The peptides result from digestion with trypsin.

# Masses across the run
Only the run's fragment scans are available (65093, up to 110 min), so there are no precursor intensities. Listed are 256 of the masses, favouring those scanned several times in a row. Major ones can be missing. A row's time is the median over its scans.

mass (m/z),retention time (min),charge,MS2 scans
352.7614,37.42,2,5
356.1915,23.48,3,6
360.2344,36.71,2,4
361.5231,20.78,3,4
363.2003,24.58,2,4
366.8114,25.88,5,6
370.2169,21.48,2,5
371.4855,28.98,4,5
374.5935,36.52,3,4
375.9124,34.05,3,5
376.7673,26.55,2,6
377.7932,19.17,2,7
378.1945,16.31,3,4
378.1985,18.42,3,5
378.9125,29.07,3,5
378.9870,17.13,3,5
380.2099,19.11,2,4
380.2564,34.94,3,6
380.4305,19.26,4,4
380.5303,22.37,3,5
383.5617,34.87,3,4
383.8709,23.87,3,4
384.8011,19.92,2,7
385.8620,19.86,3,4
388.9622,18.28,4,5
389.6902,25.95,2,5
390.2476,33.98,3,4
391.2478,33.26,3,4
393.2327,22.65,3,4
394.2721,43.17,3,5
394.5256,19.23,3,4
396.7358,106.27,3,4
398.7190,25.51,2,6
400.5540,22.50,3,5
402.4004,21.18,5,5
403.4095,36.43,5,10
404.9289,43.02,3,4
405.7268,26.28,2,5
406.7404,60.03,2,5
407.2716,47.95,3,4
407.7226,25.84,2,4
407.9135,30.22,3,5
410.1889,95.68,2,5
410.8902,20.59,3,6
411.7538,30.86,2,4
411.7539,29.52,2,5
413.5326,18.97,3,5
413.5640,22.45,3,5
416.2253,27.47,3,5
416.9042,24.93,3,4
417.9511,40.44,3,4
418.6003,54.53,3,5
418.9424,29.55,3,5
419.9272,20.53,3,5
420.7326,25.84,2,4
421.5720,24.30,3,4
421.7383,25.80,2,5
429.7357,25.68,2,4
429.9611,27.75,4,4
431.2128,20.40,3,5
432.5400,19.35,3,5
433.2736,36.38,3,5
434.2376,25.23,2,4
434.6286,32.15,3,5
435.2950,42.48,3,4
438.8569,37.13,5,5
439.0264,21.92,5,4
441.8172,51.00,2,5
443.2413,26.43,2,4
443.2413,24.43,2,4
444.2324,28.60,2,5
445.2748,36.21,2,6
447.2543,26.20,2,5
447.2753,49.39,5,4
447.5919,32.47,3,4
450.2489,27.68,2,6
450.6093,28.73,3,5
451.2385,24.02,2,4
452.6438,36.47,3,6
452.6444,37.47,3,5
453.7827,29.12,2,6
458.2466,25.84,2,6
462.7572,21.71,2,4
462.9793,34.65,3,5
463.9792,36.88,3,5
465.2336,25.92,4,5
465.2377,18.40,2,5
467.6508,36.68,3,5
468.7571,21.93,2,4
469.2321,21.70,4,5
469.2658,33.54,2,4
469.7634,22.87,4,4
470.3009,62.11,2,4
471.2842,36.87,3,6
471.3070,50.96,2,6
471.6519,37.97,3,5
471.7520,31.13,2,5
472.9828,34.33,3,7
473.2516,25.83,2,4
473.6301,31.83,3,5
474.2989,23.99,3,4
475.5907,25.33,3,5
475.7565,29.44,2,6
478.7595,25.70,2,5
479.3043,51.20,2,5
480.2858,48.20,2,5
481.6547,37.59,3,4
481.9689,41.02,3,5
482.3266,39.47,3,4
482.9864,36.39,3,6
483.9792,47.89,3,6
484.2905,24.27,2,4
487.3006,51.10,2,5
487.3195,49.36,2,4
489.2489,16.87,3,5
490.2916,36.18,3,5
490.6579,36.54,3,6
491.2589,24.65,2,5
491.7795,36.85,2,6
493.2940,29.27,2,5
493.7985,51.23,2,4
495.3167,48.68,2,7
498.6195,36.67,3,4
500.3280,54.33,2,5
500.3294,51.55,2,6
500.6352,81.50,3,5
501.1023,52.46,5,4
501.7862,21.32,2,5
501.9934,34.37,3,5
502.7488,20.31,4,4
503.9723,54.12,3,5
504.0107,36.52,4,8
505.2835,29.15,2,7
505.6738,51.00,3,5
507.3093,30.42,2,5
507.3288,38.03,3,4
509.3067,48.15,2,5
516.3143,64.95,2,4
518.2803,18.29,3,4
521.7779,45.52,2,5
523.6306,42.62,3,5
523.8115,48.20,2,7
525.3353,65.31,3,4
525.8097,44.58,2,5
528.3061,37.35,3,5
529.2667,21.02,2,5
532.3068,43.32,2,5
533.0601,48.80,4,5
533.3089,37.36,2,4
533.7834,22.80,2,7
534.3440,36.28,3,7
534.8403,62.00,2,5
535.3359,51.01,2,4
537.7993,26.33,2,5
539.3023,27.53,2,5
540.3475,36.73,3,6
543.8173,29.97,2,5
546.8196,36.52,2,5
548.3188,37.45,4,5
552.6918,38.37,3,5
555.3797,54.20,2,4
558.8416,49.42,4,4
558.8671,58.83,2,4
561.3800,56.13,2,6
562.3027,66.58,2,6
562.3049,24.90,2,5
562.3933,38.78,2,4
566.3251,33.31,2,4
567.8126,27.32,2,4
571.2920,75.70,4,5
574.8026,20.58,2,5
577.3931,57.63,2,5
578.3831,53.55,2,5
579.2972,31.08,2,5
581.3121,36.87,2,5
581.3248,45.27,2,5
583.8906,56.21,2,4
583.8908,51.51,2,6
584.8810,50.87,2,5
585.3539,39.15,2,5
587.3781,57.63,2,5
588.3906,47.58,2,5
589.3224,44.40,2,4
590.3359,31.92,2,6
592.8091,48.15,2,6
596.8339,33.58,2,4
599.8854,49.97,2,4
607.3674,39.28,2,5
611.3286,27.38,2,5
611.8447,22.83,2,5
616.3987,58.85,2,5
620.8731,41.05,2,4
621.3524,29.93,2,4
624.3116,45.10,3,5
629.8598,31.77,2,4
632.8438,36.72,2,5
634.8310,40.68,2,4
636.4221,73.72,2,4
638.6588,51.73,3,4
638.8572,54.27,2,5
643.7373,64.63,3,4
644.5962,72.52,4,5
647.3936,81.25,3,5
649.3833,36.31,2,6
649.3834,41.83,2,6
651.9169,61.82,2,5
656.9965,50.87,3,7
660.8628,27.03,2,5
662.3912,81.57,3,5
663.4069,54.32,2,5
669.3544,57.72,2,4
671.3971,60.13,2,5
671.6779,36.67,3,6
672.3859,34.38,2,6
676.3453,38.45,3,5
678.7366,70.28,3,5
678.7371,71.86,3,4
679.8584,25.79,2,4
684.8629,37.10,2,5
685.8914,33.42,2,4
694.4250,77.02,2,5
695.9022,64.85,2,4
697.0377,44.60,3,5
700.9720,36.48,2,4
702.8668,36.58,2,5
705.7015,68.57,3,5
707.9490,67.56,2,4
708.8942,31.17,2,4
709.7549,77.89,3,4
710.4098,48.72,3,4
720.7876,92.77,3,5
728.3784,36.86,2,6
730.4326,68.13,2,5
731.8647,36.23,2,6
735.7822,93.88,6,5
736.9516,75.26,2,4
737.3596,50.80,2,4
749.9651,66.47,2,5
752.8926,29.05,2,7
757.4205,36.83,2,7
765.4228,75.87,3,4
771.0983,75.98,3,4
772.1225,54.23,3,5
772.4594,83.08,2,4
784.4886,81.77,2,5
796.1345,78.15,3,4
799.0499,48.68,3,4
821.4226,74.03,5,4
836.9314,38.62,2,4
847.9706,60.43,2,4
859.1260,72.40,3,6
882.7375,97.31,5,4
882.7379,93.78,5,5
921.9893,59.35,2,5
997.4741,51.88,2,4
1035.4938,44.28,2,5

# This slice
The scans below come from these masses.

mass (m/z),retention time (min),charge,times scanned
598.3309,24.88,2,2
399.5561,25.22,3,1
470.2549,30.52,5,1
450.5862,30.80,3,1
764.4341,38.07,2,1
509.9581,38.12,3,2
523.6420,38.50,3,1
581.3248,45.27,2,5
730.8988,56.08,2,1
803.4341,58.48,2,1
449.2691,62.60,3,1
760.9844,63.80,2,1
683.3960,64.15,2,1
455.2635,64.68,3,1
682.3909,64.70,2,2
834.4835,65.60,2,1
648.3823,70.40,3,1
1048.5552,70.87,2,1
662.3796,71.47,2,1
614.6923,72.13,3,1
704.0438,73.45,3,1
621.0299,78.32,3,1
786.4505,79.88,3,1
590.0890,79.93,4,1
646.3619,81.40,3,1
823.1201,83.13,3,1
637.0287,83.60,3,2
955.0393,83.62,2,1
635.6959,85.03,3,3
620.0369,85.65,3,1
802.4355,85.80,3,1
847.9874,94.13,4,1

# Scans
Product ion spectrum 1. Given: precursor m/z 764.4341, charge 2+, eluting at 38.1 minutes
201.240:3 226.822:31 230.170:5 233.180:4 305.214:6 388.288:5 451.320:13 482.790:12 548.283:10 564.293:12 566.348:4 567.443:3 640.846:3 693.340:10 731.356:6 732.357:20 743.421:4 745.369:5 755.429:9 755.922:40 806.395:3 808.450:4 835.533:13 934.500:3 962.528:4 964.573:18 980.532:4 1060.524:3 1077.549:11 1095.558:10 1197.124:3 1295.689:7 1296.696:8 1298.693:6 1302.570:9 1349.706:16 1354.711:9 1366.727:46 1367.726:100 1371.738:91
Likeliest peptide: [+304.2071]-GSDELRDK[+304.2071], 0.95
Fragment ions:
- 451.32: y1
- 566.35: y2
- 835.53: y4
- 964.57: y5
- 482.79: y5^2
- 564.29: b3
- 693.34: b4
- 962.53: b6
- 1077.55: b7
- 1060.52: b7-NH3
- 755.43: p-H2O^2
- 755.92: p-NH3^2
- 305.21: intact tag

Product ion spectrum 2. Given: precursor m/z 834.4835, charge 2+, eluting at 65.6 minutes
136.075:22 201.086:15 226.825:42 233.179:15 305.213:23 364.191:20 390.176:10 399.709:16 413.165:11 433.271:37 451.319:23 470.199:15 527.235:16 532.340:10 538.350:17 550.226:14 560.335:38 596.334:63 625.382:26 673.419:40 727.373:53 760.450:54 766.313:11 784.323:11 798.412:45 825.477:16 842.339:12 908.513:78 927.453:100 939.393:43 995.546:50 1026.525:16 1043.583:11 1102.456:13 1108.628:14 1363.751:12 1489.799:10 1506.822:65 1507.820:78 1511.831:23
Likeliest peptide: [+304.2071]-PGTISPWSSK[+304.2071], 0.99
Fragment ions:
- 451.32: y1
- 538.35: y2
- 625.38: y3
- 908.51: y5
- 995.55: y6
- 1108.63: y7
- 560.34: b3
- 673.42: b4
- 760.45: b5
- 1043.58: b7
- 596.33: y8-H2O^2
- 532.34: a3
- 825.48: p-H2O^2
- 305.21: intact tag

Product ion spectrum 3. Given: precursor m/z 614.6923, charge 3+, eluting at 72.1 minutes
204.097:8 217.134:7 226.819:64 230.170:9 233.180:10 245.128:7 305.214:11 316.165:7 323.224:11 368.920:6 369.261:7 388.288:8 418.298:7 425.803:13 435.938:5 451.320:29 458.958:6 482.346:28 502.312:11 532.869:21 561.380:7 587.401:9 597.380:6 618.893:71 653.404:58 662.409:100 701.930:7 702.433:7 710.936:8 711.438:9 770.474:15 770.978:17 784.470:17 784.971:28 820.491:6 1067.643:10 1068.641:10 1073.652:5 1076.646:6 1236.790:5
Likeliest peptide: [+304.2071]-K[+304.2071]LLTGDSPFAAN, 0.99
Fragment ions:
- 204.10: y2
- 369.26: b1^2
- 425.80: b2^2
- 482.35: b3^2
- 532.87: b4^2
- 561.38: b5^2
- 1236.79: b6
- 618.89: b6^2
- 662.41: b7^2
- 710.94: b8^2
- 784.47: b9^2
- 653.40: b7-H2O^2
- 701.93: b8-H2O^2
- 217.13: PF-CO internal
- 245.13: PF internal
- 316.17: PFA internal
- 305.21: intact tag
- 702.43: b8-H2O^2+i
- 711.44: b8^2+i
- 784.97: b9^2+i

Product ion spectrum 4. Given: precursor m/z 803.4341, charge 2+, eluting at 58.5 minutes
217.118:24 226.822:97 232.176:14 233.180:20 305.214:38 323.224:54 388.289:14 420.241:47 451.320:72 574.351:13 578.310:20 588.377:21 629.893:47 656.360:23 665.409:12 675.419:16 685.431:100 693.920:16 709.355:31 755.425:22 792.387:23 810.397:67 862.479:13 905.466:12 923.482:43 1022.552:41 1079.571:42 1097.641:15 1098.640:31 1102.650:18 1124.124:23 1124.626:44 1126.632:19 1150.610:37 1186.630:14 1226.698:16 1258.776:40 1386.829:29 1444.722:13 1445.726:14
Likeliest peptide: unidentified

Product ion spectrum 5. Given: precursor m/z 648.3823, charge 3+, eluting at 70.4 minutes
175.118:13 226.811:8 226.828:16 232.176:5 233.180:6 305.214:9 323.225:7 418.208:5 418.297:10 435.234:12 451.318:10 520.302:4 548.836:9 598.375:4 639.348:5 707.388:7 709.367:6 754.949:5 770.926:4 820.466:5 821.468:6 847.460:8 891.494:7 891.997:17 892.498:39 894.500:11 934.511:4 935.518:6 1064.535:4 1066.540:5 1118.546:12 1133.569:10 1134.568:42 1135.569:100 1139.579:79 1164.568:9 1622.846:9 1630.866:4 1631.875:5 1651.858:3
Likeliest peptide: [+304.2071]-LMK[+304.2071]DVIAEPYR, 0.90
Fragment ions:
- 175.12: y1
- 435.23: y3
- 847.46: y7
- 418.30: b1
- 548.84: b4^2
- 598.38: b5^2
- 754.95: b8^2
- 418.21: y3-NH3
- 305.21: intact tag

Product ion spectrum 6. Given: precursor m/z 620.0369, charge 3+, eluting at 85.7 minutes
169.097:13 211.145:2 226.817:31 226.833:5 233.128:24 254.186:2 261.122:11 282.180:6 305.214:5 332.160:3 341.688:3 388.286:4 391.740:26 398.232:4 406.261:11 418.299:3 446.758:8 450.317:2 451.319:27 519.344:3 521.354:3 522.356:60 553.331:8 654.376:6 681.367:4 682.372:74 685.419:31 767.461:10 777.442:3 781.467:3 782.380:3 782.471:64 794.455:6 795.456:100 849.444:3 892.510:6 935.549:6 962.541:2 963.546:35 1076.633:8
Likeliest peptide: [+304.2071]-TFELPALPYAK[+304.2071], 0.99
Fragment ions:
- 451.32: y1
- 522.36: y2
- 685.42: y3
- 782.47: y4
- 391.74: y4^2
- 406.26: b1
- 553.33: b2
- 682.37: b3
- 795.46: b4
- 892.51: b5
- 963.55: b6
- 1076.63: b7
- 777.44: b4-H2O
- 654.38: a3
- 767.46: a4
- 935.55: a6
- 169.10: PA internal
- 211.15: LP internal
- 233.13: PY-CO internal
- 261.12: PY internal
- 282.18: LPA internal
- 332.16: PYA internal
- 305.21: intact tag

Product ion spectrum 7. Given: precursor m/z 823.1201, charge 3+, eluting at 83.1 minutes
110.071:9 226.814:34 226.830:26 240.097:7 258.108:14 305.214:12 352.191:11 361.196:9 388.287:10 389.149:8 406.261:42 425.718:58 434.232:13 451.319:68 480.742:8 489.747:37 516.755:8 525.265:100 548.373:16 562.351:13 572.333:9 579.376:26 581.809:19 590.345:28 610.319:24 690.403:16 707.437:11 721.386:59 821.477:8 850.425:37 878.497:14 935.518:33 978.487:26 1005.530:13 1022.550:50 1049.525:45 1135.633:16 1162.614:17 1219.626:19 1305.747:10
Likeliest peptide: [+304.2071]-TPSMEQAIGLLSGGNQQK[+304.2071], 0.99
Fragment ions:
- 451.32: y1
- 579.38: y2
- 707.44: y3
- 821.48: y4
- 878.50: y5
- 935.52: y6
- 1022.55: y7
- 1135.63: y8
- 1305.75: y10
- 406.26: b1
- 590.35: b3
- 721.39: b4
- 850.43: b5
- 978.49: b6
- 1049.53: b7
- 1162.61: b8
- 1219.63: b9
- 690.40: y3-NH3
- 1005.53: y7-NH3
- 572.33: b3-H2O
- 562.35: a3
- 240.10: EQ-H2O internal
- 258.11: EQ internal
- 389.15: MEQ internal
- 305.21: intact tag

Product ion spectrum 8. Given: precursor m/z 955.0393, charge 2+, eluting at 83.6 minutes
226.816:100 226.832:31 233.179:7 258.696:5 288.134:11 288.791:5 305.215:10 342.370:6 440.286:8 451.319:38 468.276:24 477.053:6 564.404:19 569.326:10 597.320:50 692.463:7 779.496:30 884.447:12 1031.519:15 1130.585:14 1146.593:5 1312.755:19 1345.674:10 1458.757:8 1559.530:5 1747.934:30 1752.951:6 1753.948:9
Likeliest peptide: [+304.2071]-YEPW[+3.9949]FVSQIK[+304.2071], 0.90
Fragment ions:
- 451.32: y1
- 564.40: y2
- 692.46: y3
- 779.50: y4
- 1312.76: y8
- 468.28: b1
- 597.32: b2
- 884.45: b4
- 1031.52: b5
- 1130.59: b6
- 1345.67: b8
- 1458.76: b9
- 440.29: a1
- 569.33: a2
- 288.13: PW[+3.9949] internal
- 305.22: intact tag

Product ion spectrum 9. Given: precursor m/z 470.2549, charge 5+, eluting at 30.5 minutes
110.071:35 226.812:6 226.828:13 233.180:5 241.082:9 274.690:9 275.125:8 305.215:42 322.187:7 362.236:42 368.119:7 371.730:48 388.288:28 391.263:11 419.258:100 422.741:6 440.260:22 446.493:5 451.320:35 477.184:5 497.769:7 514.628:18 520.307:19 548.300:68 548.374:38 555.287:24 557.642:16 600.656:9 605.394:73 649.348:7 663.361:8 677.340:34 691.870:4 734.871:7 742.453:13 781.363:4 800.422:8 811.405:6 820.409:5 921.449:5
Likeliest peptide: [+304.2071]-GGEEEK[+304.2071]DDHHGPK[+304.2071], 0.99
Fragment ions:
- 451.32: y1
- 548.37: y2
- 274.69: y2^2
- 605.39: y3
- 742.45: y4
- 371.73: y4^2
- 440.26: y5^2
- 497.77: y6^2
- 555.29: y7^2
- 514.63: y8^3
- 557.64: y9^3
- 600.66: y10^3
- 362.24: b1
- 419.26: b2
- 548.30: b3
- 677.34: b4
- 734.87: b8^2
- 391.26: a2
- 520.31: a3
- 649.35: a4
- 275.13: HH internal
- 368.12: DDH internal
- 663.36: K[+304.2071]DD internal
- 800.42: K[+304.2071]DDH internal
- 110.07: imm H
- 305.22: intact tag

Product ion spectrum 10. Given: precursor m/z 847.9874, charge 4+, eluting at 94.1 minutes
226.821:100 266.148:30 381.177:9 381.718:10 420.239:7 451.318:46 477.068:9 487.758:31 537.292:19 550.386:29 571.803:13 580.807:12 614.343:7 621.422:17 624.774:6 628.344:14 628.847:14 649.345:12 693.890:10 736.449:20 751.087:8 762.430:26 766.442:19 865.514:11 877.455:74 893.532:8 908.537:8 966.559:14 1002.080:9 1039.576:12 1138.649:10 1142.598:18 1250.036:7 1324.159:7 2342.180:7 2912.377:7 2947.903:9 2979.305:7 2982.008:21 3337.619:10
Likeliest peptide: [+304.2071]-DATGIDPVSLIAFDK[+304.2071]VVMTADAVK[+304.2071], 0.99
Fragment ions:
- 451.32: y1
- 550.39: y2
- 621.42: y3
- 736.45: y4
- 908.54: y6
- 1039.58: y7
- 1138.65: y8
- 966.56: y12^2
- 1002.08: y13^2
- 420.24: b1
- 649.35: b4
- 762.43: b5
- 877.46: b6
- 1142.60: b9-H2O
- 766.44: AFDK[+304.2071] internal

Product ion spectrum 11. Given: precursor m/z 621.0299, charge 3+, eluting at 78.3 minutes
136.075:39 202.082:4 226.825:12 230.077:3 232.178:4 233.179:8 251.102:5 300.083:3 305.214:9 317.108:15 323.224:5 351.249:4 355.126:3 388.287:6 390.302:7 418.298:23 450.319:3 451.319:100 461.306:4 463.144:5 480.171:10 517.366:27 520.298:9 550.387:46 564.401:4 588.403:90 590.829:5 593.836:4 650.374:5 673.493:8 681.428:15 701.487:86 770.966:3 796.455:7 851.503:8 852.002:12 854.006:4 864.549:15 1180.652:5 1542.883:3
Likeliest peptide: [+304.2071]-IVAIYSNDMVK[+304.2071], 0.99
Fragment ions:
- 451.32: y1
- 550.39: y2
- 681.43: y3
- 796.46: y4
- 418.30: b1
- 517.37: b2
- 588.40: b3
- 701.49: b4
- 864.55: b5
- 1180.65: b8
- 390.30: a1
- 673.49: a4
- 202.08: SN internal
- 230.08: ND internal
- 251.10: YS internal
- 317.11: SND internal
- 480.17: YSND internal
- 136.08: imm Y
- 305.21: intact tag

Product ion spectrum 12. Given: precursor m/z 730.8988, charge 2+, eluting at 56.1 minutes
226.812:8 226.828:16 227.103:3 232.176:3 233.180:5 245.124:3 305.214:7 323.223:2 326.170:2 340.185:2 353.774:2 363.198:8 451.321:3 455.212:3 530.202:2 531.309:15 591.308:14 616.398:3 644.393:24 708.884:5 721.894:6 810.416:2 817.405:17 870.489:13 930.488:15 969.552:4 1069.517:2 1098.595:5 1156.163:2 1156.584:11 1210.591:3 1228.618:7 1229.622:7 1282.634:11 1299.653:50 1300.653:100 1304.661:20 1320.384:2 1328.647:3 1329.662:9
Likeliest peptide: [+304.2071]-PELPEVETSR, 0.99
Fragment ions:
- 363.20: y3
- 591.31: y5
- 817.41: y7
- 930.49: y8
- 531.31: b2
- 644.39: b3
- 870.49: b5
- 969.55: b6
- 1098.60: b7
- 245.12: y2-NH3
- 616.40: a3
- 721.89: p-H2O^2
- 326.17: PEV internal
- 340.19: ELP internal
- 455.21: PEVE internal
- 305.21: intact tag

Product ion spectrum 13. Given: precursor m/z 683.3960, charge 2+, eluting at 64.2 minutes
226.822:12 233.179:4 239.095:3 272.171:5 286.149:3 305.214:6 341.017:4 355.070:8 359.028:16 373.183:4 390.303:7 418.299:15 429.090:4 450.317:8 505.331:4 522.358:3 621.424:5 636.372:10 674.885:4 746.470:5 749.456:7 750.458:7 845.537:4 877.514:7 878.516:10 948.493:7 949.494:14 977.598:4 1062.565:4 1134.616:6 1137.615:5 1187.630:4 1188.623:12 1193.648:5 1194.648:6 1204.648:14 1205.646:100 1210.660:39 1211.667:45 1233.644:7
Likeliest peptide: [+304.2071]-ISMLQVSQR, 0.99
Fragment ions:
- 948.49: y8
- 418.30: b1
- 505.33: b2
- 636.37: b3
- 749.46: b4
- 877.51: b5
- 286.15: y2-NH3
- 373.18: y3-NH3
- 390.30: a1
- 674.89: p-NH3^2
- 305.21: intact tag

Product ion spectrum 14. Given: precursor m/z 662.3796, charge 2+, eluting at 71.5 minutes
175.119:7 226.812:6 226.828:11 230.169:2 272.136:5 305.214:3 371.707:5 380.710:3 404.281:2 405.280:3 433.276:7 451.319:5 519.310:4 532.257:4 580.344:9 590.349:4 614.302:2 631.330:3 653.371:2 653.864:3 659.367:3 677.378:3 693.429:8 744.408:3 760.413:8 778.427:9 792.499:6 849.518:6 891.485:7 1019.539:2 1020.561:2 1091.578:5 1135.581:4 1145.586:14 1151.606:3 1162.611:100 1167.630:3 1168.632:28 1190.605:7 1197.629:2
Likeliest peptide: [+304.2071]-QFIVGWNR, 0.99
Fragment ions:
- 175.12: y1
- 532.26: y4
- 631.33: y5
- 744.41: y6
- 891.49: y7
- 433.28: b1
- 580.34: b2
- 693.43: b3
- 792.50: b4
- 849.52: b5
- 272.14: y2-NH3
- 614.30: y5-NH3
- 405.28: a1
- 653.37: p-H2O^2
- 653.86: p-NH3^2
- 305.21: intact tag

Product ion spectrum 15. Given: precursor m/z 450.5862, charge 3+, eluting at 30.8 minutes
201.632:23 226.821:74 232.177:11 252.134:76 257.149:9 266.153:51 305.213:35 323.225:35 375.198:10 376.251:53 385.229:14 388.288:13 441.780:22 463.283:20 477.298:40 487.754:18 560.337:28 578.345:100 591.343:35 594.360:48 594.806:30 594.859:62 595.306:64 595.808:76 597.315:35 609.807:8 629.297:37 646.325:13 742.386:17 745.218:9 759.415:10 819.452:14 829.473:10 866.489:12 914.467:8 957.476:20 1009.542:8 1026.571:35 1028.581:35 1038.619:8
Likeliest peptide: [+304.2071]-ASQLDEARR, 0.99
Fragment ions:
- 201.63: y3^2
- 266.15: y4^2
- 646.33: y5
- 759.42: y6
- 487.75: y8^2
- 376.25: b1
- 463.28: b2
- 591.34: b3
- 819.45: b5
- 385.23: y3-NH3
- 257.15: y4-H2O^2
- 629.30: y5-NH3
- 742.39: y6-NH3
- 957.48: y8-NH3
- 305.21: intact tag

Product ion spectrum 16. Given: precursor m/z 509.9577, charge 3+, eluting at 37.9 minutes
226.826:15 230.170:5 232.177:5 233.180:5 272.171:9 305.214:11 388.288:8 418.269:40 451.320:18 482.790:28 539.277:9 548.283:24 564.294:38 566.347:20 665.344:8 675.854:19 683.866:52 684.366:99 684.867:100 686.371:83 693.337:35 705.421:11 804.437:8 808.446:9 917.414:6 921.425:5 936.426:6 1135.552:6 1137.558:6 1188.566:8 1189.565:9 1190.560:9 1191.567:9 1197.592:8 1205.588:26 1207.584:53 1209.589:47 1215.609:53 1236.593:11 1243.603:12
Same neutral mass as scan 1, at another charge and at about the same time. Recurring here: scan 1's b3, b4, y1, y2 and y5^2.
Likeliest peptide: [+304.2071]-GSDELRDK[+304.2071], 0.98
Fragment ions:
- 451.32: y1
- 566.35: y2
- 418.27: y4^2
- 482.79: y5^2
- 564.29: b3
- 693.34: b4
- 539.28: b7^2
- 705.42: y3-NH3
- 665.34: a4
- 305.21: intact tag

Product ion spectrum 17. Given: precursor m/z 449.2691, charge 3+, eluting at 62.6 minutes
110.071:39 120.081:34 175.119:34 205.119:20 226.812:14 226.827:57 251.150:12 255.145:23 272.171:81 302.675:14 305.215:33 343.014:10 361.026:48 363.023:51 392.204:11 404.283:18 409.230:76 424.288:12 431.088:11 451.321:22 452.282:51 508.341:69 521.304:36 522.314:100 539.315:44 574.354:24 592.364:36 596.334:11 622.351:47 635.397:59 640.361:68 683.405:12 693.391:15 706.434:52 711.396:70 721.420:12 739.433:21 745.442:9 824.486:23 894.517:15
Likeliest peptide: [+304.2071]-FSTALLHPR, 0.99
Fragment ions:
- 175.12: y1
- 272.17: y2
- 409.23: y3
- 205.12: y3^2
- 522.31: y4
- 635.40: y5
- 706.43: y6
- 894.52: y8
- 452.28: b1
- 539.32: b2
- 640.36: b3
- 711.40: b4
- 824.49: b5
- 255.15: y2-NH3
- 392.20: y3-NH3
- 521.30: b2-H2O
- 622.35: b3-H2O
- 693.39: b4-H2O
- 424.29: a1
- 683.41: a4
- 251.15: LH internal
- 110.07: imm H
- 120.08: imm F
- 305.22: intact tag

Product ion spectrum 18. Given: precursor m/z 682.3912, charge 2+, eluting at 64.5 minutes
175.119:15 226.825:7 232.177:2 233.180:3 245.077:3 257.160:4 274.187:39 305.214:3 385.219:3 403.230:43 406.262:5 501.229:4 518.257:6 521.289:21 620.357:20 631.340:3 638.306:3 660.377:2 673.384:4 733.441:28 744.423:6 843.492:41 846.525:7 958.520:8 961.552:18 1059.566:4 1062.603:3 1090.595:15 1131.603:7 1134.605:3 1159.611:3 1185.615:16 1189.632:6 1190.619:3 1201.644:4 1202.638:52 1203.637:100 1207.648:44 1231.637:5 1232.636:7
Likeliest peptide: [+304.2071]-TDVLIDEVR, 0.99
Fragment ions:
- 175.12: y1
- 274.19: y2
- 403.23: y3
- 518.26: y4
- 631.34: y5
- 744.42: y6
- 843.49: y7
- 958.52: y8
- 406.26: b1
- 521.29: b2
- 620.36: b3
- 733.44: b4
- 846.53: b5
- 961.55: b6
- 1090.60: b7
- 257.16: y2-NH3
- 385.22: y3-H2O
- 501.23: y4-NH3
- 1062.60: a7
- 673.38: p-H2O^2
- 245.08: DE internal
- 305.21: intact tag

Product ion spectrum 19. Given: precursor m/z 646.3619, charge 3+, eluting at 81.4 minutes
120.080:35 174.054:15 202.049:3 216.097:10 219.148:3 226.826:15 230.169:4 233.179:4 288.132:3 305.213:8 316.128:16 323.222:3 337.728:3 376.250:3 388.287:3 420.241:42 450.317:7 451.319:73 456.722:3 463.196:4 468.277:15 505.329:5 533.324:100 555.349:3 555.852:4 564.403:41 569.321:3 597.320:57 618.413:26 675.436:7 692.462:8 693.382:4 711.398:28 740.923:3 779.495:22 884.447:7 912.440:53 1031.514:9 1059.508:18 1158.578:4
Against scan 8, this peptide measures about 28.00 Da heavier. Shared peaks include scan 8's b1, b2, y1, y2, y3 and y4. Shifted by that mass: that scan's b4 to 912.44, b5 to 1059.51, b6 to 1158.58.
Likeliest peptide: [+304.2071]-YEPW[+31.9898]FVSQIK[+304.2071], 0.90
Fragment ions:
- 451.32: y1
- 564.40: y2
- 692.46: y3
- 779.50: y4
- 468.28: b1
- 597.32: b2
- 912.44: b4
- 1059.51: b5
- 1158.58: b6
- 675.44: y3-NH3
- 569.32: a2
- 884.45: a4
- 1031.51: a5
- 216.10: SQ internal
- 288.13: PW[+31.9898]-CO internal
- 316.13: PW[+31.9898] internal
- 463.20: PW[+31.9898]F internal
- 120.08: imm F
- 305.21: intact tag

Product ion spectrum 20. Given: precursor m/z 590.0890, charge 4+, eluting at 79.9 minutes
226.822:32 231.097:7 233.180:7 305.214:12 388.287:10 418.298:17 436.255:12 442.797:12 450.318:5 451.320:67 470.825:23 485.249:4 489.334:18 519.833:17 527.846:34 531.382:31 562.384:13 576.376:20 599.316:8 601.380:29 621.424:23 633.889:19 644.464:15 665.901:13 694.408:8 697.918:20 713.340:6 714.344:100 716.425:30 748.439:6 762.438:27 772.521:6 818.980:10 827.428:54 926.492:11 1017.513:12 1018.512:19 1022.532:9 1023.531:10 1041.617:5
Likeliest peptide: [+304.2071]-MYDIVTEFNGK[+304.2071]K[+304.2071], 0.99
Fragment ions:
- 451.32: y1
- 470.83: y3^2
- 527.85: y4^2
- 601.38: y5^2
- 665.90: y6^2
- 716.43: y7^2
- 436.26: b1
- 599.32: b2
- 714.34: b3
- 827.43: b4
- 926.49: b5
- 231.10: TE internal
- 305.21: intact tag

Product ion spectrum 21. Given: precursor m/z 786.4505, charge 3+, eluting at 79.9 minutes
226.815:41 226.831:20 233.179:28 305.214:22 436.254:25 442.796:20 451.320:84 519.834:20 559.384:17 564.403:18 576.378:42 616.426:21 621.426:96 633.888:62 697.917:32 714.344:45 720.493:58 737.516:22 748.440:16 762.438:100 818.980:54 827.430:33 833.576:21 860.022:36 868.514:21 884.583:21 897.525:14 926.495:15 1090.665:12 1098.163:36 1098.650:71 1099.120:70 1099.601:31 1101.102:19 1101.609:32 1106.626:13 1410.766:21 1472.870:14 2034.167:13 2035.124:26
The same neutral mass as scan 20, at another charge and at about the same time. The peaks in common include that scan's b1, b3, b4, b5 and y1.
Likeliest peptide: [+304.2071]-MYDIVTEFNGK[+304.2071]K[+304.2071], 0.90
Fragment ions:
- 451.32: y1
- 436.25: b1
- 714.34: b3
- 827.43: b4
- 926.50: b5
- 305.21: intact tag

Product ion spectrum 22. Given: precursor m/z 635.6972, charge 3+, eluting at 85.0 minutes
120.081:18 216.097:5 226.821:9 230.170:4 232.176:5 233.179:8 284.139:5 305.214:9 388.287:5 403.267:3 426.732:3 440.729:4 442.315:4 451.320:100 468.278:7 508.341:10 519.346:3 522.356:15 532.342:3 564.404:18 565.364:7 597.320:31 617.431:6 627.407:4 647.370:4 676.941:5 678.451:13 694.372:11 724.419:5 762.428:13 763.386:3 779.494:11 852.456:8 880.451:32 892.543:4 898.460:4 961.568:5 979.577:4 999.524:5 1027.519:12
Relative to scan 8, this peptide measures about 3.99 Da lighter. Shared peaks include scan 8's b1, b2, y1, y2 and y4. Shifted by that mass: that scan's b4 to 880.45, b5 to 1027.52.
Likeliest peptide: [+304.2071]-YEPWFVSQIK[+304.2071], 0.99
Fragment ions:
- 451.32: y1
- 564.40: y2
- 779.49: y4
- 468.28: b1
- 597.32: b2
- 694.37: b3
- 880.45: b4
- 1027.52: b5
- 852.46: a4
- 999.52: a5
- 216.10: SQ internal
- 284.14: PW internal
- 120.08: imm F
- 305.21: intact tag
Probably co-isolated: [+304.2071]-LFIVDSMASEGK[+304.2071] [z=3] - y2 508.34, b2 565.36, b3 678.45, y4 724.42, b5 892.54, b6 979.58

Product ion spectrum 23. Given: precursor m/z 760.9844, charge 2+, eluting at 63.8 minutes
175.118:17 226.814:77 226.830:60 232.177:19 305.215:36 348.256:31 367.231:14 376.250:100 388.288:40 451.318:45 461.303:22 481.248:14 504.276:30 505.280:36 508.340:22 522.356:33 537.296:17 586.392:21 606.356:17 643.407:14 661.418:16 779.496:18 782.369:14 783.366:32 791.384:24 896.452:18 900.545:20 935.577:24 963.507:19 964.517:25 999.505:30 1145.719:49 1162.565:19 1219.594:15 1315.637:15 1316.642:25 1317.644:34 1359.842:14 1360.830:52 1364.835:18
Likeliest peptide: [+304.2071]-APLGVASVAK[+304.2071], 0.90
Fragment ions:
- 451.32: y1
- 522.36: y2
- 779.50: y5
- 935.58: y7
- 1145.72: y9
- 376.25: b1
- 586.39: b3
- 643.41: b4
- 900.55: b7
- 348.26: a1
- 367.23: PLGV internal
- 305.22: intact tag

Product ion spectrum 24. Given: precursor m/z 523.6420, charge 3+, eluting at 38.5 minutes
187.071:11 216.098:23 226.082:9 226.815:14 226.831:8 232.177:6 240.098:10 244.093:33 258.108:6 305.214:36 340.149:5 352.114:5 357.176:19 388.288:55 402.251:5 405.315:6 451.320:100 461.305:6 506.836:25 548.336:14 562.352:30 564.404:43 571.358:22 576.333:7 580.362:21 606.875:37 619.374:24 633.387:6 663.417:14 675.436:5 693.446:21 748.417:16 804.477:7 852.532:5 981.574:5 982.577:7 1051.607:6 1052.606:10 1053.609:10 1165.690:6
Likeliest peptide: ADK[+304.2071]EQEIK[+304.2071], 0.99
Fragment ions:
- 451.32: y1
- 564.40: y2
- 693.45: y3
- 187.07: b2
- 619.37: b3
- 748.42: b4
- 675.44: y3-H2O
- 804.48: y4-NH3
- 402.25: y4-H2O^2
- 305.21: intact tag

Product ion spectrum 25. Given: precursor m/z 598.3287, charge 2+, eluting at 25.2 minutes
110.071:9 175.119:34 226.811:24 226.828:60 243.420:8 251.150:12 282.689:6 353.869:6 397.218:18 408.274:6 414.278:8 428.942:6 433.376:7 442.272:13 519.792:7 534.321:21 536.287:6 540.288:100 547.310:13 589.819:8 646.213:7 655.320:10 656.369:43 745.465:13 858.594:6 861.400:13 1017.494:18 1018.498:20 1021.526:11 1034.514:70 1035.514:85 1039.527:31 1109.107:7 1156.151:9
Likeliest peptide: [+304.2071]-HVDHLDR, 0.90
Fragment ions:
- 175.12: y1
- 540.29: y4
- 655.32: y5
- 442.27: b1
- 656.37: b3
- 397.22: b4^2
- 1021.53: b6
- 414.28: a1
- 589.82: p-NH3^2
- 110.07: imm H

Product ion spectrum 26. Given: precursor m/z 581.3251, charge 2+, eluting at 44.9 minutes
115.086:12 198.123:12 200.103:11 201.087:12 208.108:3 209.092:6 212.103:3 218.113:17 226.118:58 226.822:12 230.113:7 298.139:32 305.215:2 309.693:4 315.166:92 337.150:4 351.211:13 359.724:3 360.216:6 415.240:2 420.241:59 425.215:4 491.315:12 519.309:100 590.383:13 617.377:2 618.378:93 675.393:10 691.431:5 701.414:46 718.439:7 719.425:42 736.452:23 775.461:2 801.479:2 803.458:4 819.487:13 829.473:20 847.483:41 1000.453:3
Likeliest peptide: [+304.2071]-DVVTQPQA, 0.99
Fragment ions:
- 218.11: y2
- 315.17: y3
- 420.24: b1
- 519.31: b2
- 618.38: b3
- 719.43: b4
- 847.48: b5
- 200.10: y2-H2O
- 201.09: y2-NH3
- 298.14: y3-NH3
- 425.22: y4-H2O
- 701.41: b4-H2O
- 829.47: b5-H2O
- 491.32: a2
- 590.38: a3
- 691.43: a4
- 819.49: a5
- 198.12: QP-CO internal
- 212.10: TQ-H2O internal
- 226.12: QP internal
- 230.11: TQ internal
- 305.22: intact tag

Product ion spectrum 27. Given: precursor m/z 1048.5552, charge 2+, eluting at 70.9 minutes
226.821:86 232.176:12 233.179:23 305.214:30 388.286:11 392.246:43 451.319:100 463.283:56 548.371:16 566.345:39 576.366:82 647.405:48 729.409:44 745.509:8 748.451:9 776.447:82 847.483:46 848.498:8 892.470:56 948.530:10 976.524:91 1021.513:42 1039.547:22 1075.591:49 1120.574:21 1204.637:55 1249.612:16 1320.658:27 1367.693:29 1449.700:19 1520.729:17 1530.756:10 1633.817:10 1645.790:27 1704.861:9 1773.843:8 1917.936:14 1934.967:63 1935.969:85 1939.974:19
Likeliest peptide: [+304.2071]-SALAEAEVEYYDK[+304.2071], 0.99
Fragment ions:
- 451.32: y1
- 566.35: y2
- 729.41: y3
- 892.47: y4
- 1021.51: y5
- 1120.57: y6
- 1249.61: y7
- 1320.66: y8
- 1449.70: y9
- 1520.73: y10
- 1633.82: y11
- 1704.86: y12
- 392.25: b1
- 463.28: b2
- 576.37: b3
- 647.41: b4
- 776.45: b5
- 847.48: b6
- 976.52: b7
- 1075.59: b8
- 1204.64: b9
- 1367.69: b10
- 1530.76: b11
- 1645.79: b12
- 548.37: a3
- 748.45: a5
- 948.53: a7
- 1039.55: p-H2O^2
- 305.21: intact tag

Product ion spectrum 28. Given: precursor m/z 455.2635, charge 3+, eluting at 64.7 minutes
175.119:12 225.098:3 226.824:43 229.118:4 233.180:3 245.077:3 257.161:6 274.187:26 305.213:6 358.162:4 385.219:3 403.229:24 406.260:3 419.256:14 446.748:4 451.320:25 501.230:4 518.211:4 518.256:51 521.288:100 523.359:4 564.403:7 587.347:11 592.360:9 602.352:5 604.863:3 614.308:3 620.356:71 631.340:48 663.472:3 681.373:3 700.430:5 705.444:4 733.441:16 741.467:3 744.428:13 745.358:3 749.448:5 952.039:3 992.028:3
The same neutral mass as scan 18, at another charge and at about the same time. Recurring here: that scan's b3, b4, y1, y2, y3, y4, y5 and y6.
Likeliest peptide: [+304.2071]-TDVLIDEVR, 0.99
Fragment ions:
- 175.12: y1
- 274.19: y2
- 403.23: y3
- 518.26: y4
- 631.34: y5
- 744.43: y6
- 406.26: b1
- 521.29: b2
- 620.36: b3
- 733.44: b4
- 257.16: y2-NH3
- 385.22: y3-H2O
- 501.23: y4-NH3
- 614.31: y5-NH3
- 592.36: a3
- 705.44: a4
- 229.12: ID internal
- 245.08: DE internal
- 358.16: IDE internal
- 305.21: intact tag

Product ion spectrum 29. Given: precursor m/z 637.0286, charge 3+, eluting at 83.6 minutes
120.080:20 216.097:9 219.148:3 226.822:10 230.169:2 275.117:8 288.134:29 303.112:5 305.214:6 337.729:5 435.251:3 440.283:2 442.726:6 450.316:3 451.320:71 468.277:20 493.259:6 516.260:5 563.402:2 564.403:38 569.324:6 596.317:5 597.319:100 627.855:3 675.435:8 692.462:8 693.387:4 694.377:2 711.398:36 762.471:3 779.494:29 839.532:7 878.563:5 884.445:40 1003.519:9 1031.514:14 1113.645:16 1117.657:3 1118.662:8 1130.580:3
Same neutral mass as scan 8, at another charge and at about the same time. The peaks in common include that scan's b2, b4, b5, b6, y1, y2, y3 and y4.
Likeliest peptide: [+304.2071]-YEPW[+3.9949]FVSQIK[+304.2071], 0.90
Fragment ions:
- 451.32: y1
- 564.40: y2
- 692.46: y3
- 779.49: y4
- 878.56: y5
- 468.28: b1
- 597.32: b2
- 694.38: b3
- 884.45: b4
- 1031.51: b5
- 1130.58: b6
- 675.44: y3-NH3
- 762.47: y4-NH3
- 440.28: a1
- 569.32: a2
- 1003.52: a5
- 216.10: SQ internal
- 288.13: PW[+3.9949] internal
- 120.08: imm F
- 305.21: intact tag

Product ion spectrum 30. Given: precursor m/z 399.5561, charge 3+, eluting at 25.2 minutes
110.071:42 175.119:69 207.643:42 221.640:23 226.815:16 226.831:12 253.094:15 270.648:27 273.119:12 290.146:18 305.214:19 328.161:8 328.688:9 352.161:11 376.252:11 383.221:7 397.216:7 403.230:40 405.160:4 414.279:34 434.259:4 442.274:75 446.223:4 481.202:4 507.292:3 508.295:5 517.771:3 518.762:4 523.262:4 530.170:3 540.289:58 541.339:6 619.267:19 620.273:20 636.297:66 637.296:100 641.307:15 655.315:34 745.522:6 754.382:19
Likeliest peptide: [+304.2071]-HVDHLDR via the M+1 peak, 0.99
Fragment ions:
- 175.12: y1
- 290.15: y2
- 403.23: y3
- 540.29: y4
- 270.65: y4^2
- 655.32: y5
- 328.16: y5^2
- 754.38: y6
- 442.27: b1
- 221.64: b1^2
- 541.34: b2
- 328.69: b3^2
- 397.22: b4^2
- 273.12: y2-NH3
- 523.26: y4-NH3
- 414.28: a1
- 253.09: DH internal
- 352.16: VDH internal
- 481.20: DHLD internal
- 110.07: imm H
- 305.21: intact tag

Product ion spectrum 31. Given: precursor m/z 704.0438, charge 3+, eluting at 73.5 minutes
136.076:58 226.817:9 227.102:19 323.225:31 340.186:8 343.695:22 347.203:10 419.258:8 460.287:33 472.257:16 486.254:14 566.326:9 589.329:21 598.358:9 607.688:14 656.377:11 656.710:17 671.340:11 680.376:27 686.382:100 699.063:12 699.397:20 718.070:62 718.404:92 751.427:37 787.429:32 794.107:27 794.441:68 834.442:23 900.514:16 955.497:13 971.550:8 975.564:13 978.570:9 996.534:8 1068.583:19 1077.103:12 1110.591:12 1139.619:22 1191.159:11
Likeliest peptide: [+304.2071]-FNNPGHALNVLQYYR, 0.90
Fragment ions:
- 955.50: y7
- 1068.58: y8
- 1139.62: y9
- 566.33: b2
- 834.44: b5
- 486.25: b6^2
- 136.08: imm Y

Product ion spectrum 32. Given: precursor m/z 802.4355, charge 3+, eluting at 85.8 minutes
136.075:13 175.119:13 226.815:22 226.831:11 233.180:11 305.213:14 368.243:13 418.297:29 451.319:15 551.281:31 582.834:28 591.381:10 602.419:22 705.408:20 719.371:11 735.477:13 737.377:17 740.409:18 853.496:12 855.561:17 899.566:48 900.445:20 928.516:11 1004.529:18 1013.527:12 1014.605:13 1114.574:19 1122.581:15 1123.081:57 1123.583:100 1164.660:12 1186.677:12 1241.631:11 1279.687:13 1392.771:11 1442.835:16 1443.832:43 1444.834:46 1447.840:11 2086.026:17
Likeliest peptide: [+304.2071]-MDVSYLLDSLNDK[+304.2071]QR, 0.99
Fragment ions:
- 175.12: y1
- 735.48: y3
- 368.24: y3^2
- 1164.66: y7
- 582.83: y7^2
- 1279.69: y8
- 1392.77: y9
- 551.28: b2
- 737.38: b4
- 900.45: b5
- 1013.53: b6
- 1241.63: b8
- 719.37: b4-H2O
- 136.08: imm Y
- 305.21: intact tag

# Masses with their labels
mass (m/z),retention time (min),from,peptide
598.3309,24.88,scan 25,[+304.2071]-HVDHLDR
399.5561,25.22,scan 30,[+304.2071]-HVDHLDR via the M+1 peak
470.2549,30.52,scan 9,[+304.2071]-GGEEEK[+304.2071]DDHHGPK[+304.2071]
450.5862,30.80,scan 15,[+304.2071]-ASQLDEARR
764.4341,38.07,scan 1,[+304.2071]-GSDELRDK[+304.2071]
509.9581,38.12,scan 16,[+304.2071]-GSDELRDK[+304.2071]
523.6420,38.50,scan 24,ADK[+304.2071]EQEIK[+304.2071]
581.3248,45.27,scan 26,[+304.2071]-DVVTQPQA
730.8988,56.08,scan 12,[+304.2071]-PELPEVETSR
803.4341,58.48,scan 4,unlabelled
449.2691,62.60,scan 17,[+304.2071]-FSTALLHPR
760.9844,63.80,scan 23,[+304.2071]-APLGVASVAK[+304.2071]
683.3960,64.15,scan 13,[+304.2071]-ISMLQVSQR
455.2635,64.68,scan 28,[+304.2071]-TDVLIDEVR
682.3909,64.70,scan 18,[+304.2071]-TDVLIDEVR
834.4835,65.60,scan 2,[+304.2071]-PGTISPWSSK[+304.2071]
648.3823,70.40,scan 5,[+304.2071]-LMK[+304.2071]DVIAEPYR
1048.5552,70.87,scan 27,[+304.2071]-SALAEAEVEYYDK[+304.2071]
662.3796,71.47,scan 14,[+304.2071]-QFIVGWNR
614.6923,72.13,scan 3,[+304.2071]-K[+304.2071]LLTGDSPFAAN
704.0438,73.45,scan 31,[+304.2071]-FNNPGHALNVLQYYR
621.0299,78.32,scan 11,[+304.2071]-IVAIYSNDMVK[+304.2071]
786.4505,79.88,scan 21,[+304.2071]-MYDIVTEFNGK[+304.2071]K[+304.2071]
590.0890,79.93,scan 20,[+304.2071]-MYDIVTEFNGK[+304.2071]K[+304.2071]
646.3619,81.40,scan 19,[+304.2071]-YEPW[+31.9898]FVSQIK[+304.2071]
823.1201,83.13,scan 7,[+304.2071]-TPSMEQAIGLLSGGNQQK[+304.2071]
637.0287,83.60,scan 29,[+304.2071]-YEPW[+3.9949]FVSQIK[+304.2071]
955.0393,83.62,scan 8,[+304.2071]-YEPW[+3.9949]FVSQIK[+304.2071]
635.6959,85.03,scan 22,[+304.2071]-YEPWFVSQIK[+304.2071]
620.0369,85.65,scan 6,[+304.2071]-TFELPALPYAK[+304.2071]
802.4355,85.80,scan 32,[+304.2071]-MDVSYLLDSLNDK[+304.2071]QR
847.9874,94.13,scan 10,[+304.2071]-DATGIDPVSLIAFDK[+304.2071]VVMTADAVK[+304.2071]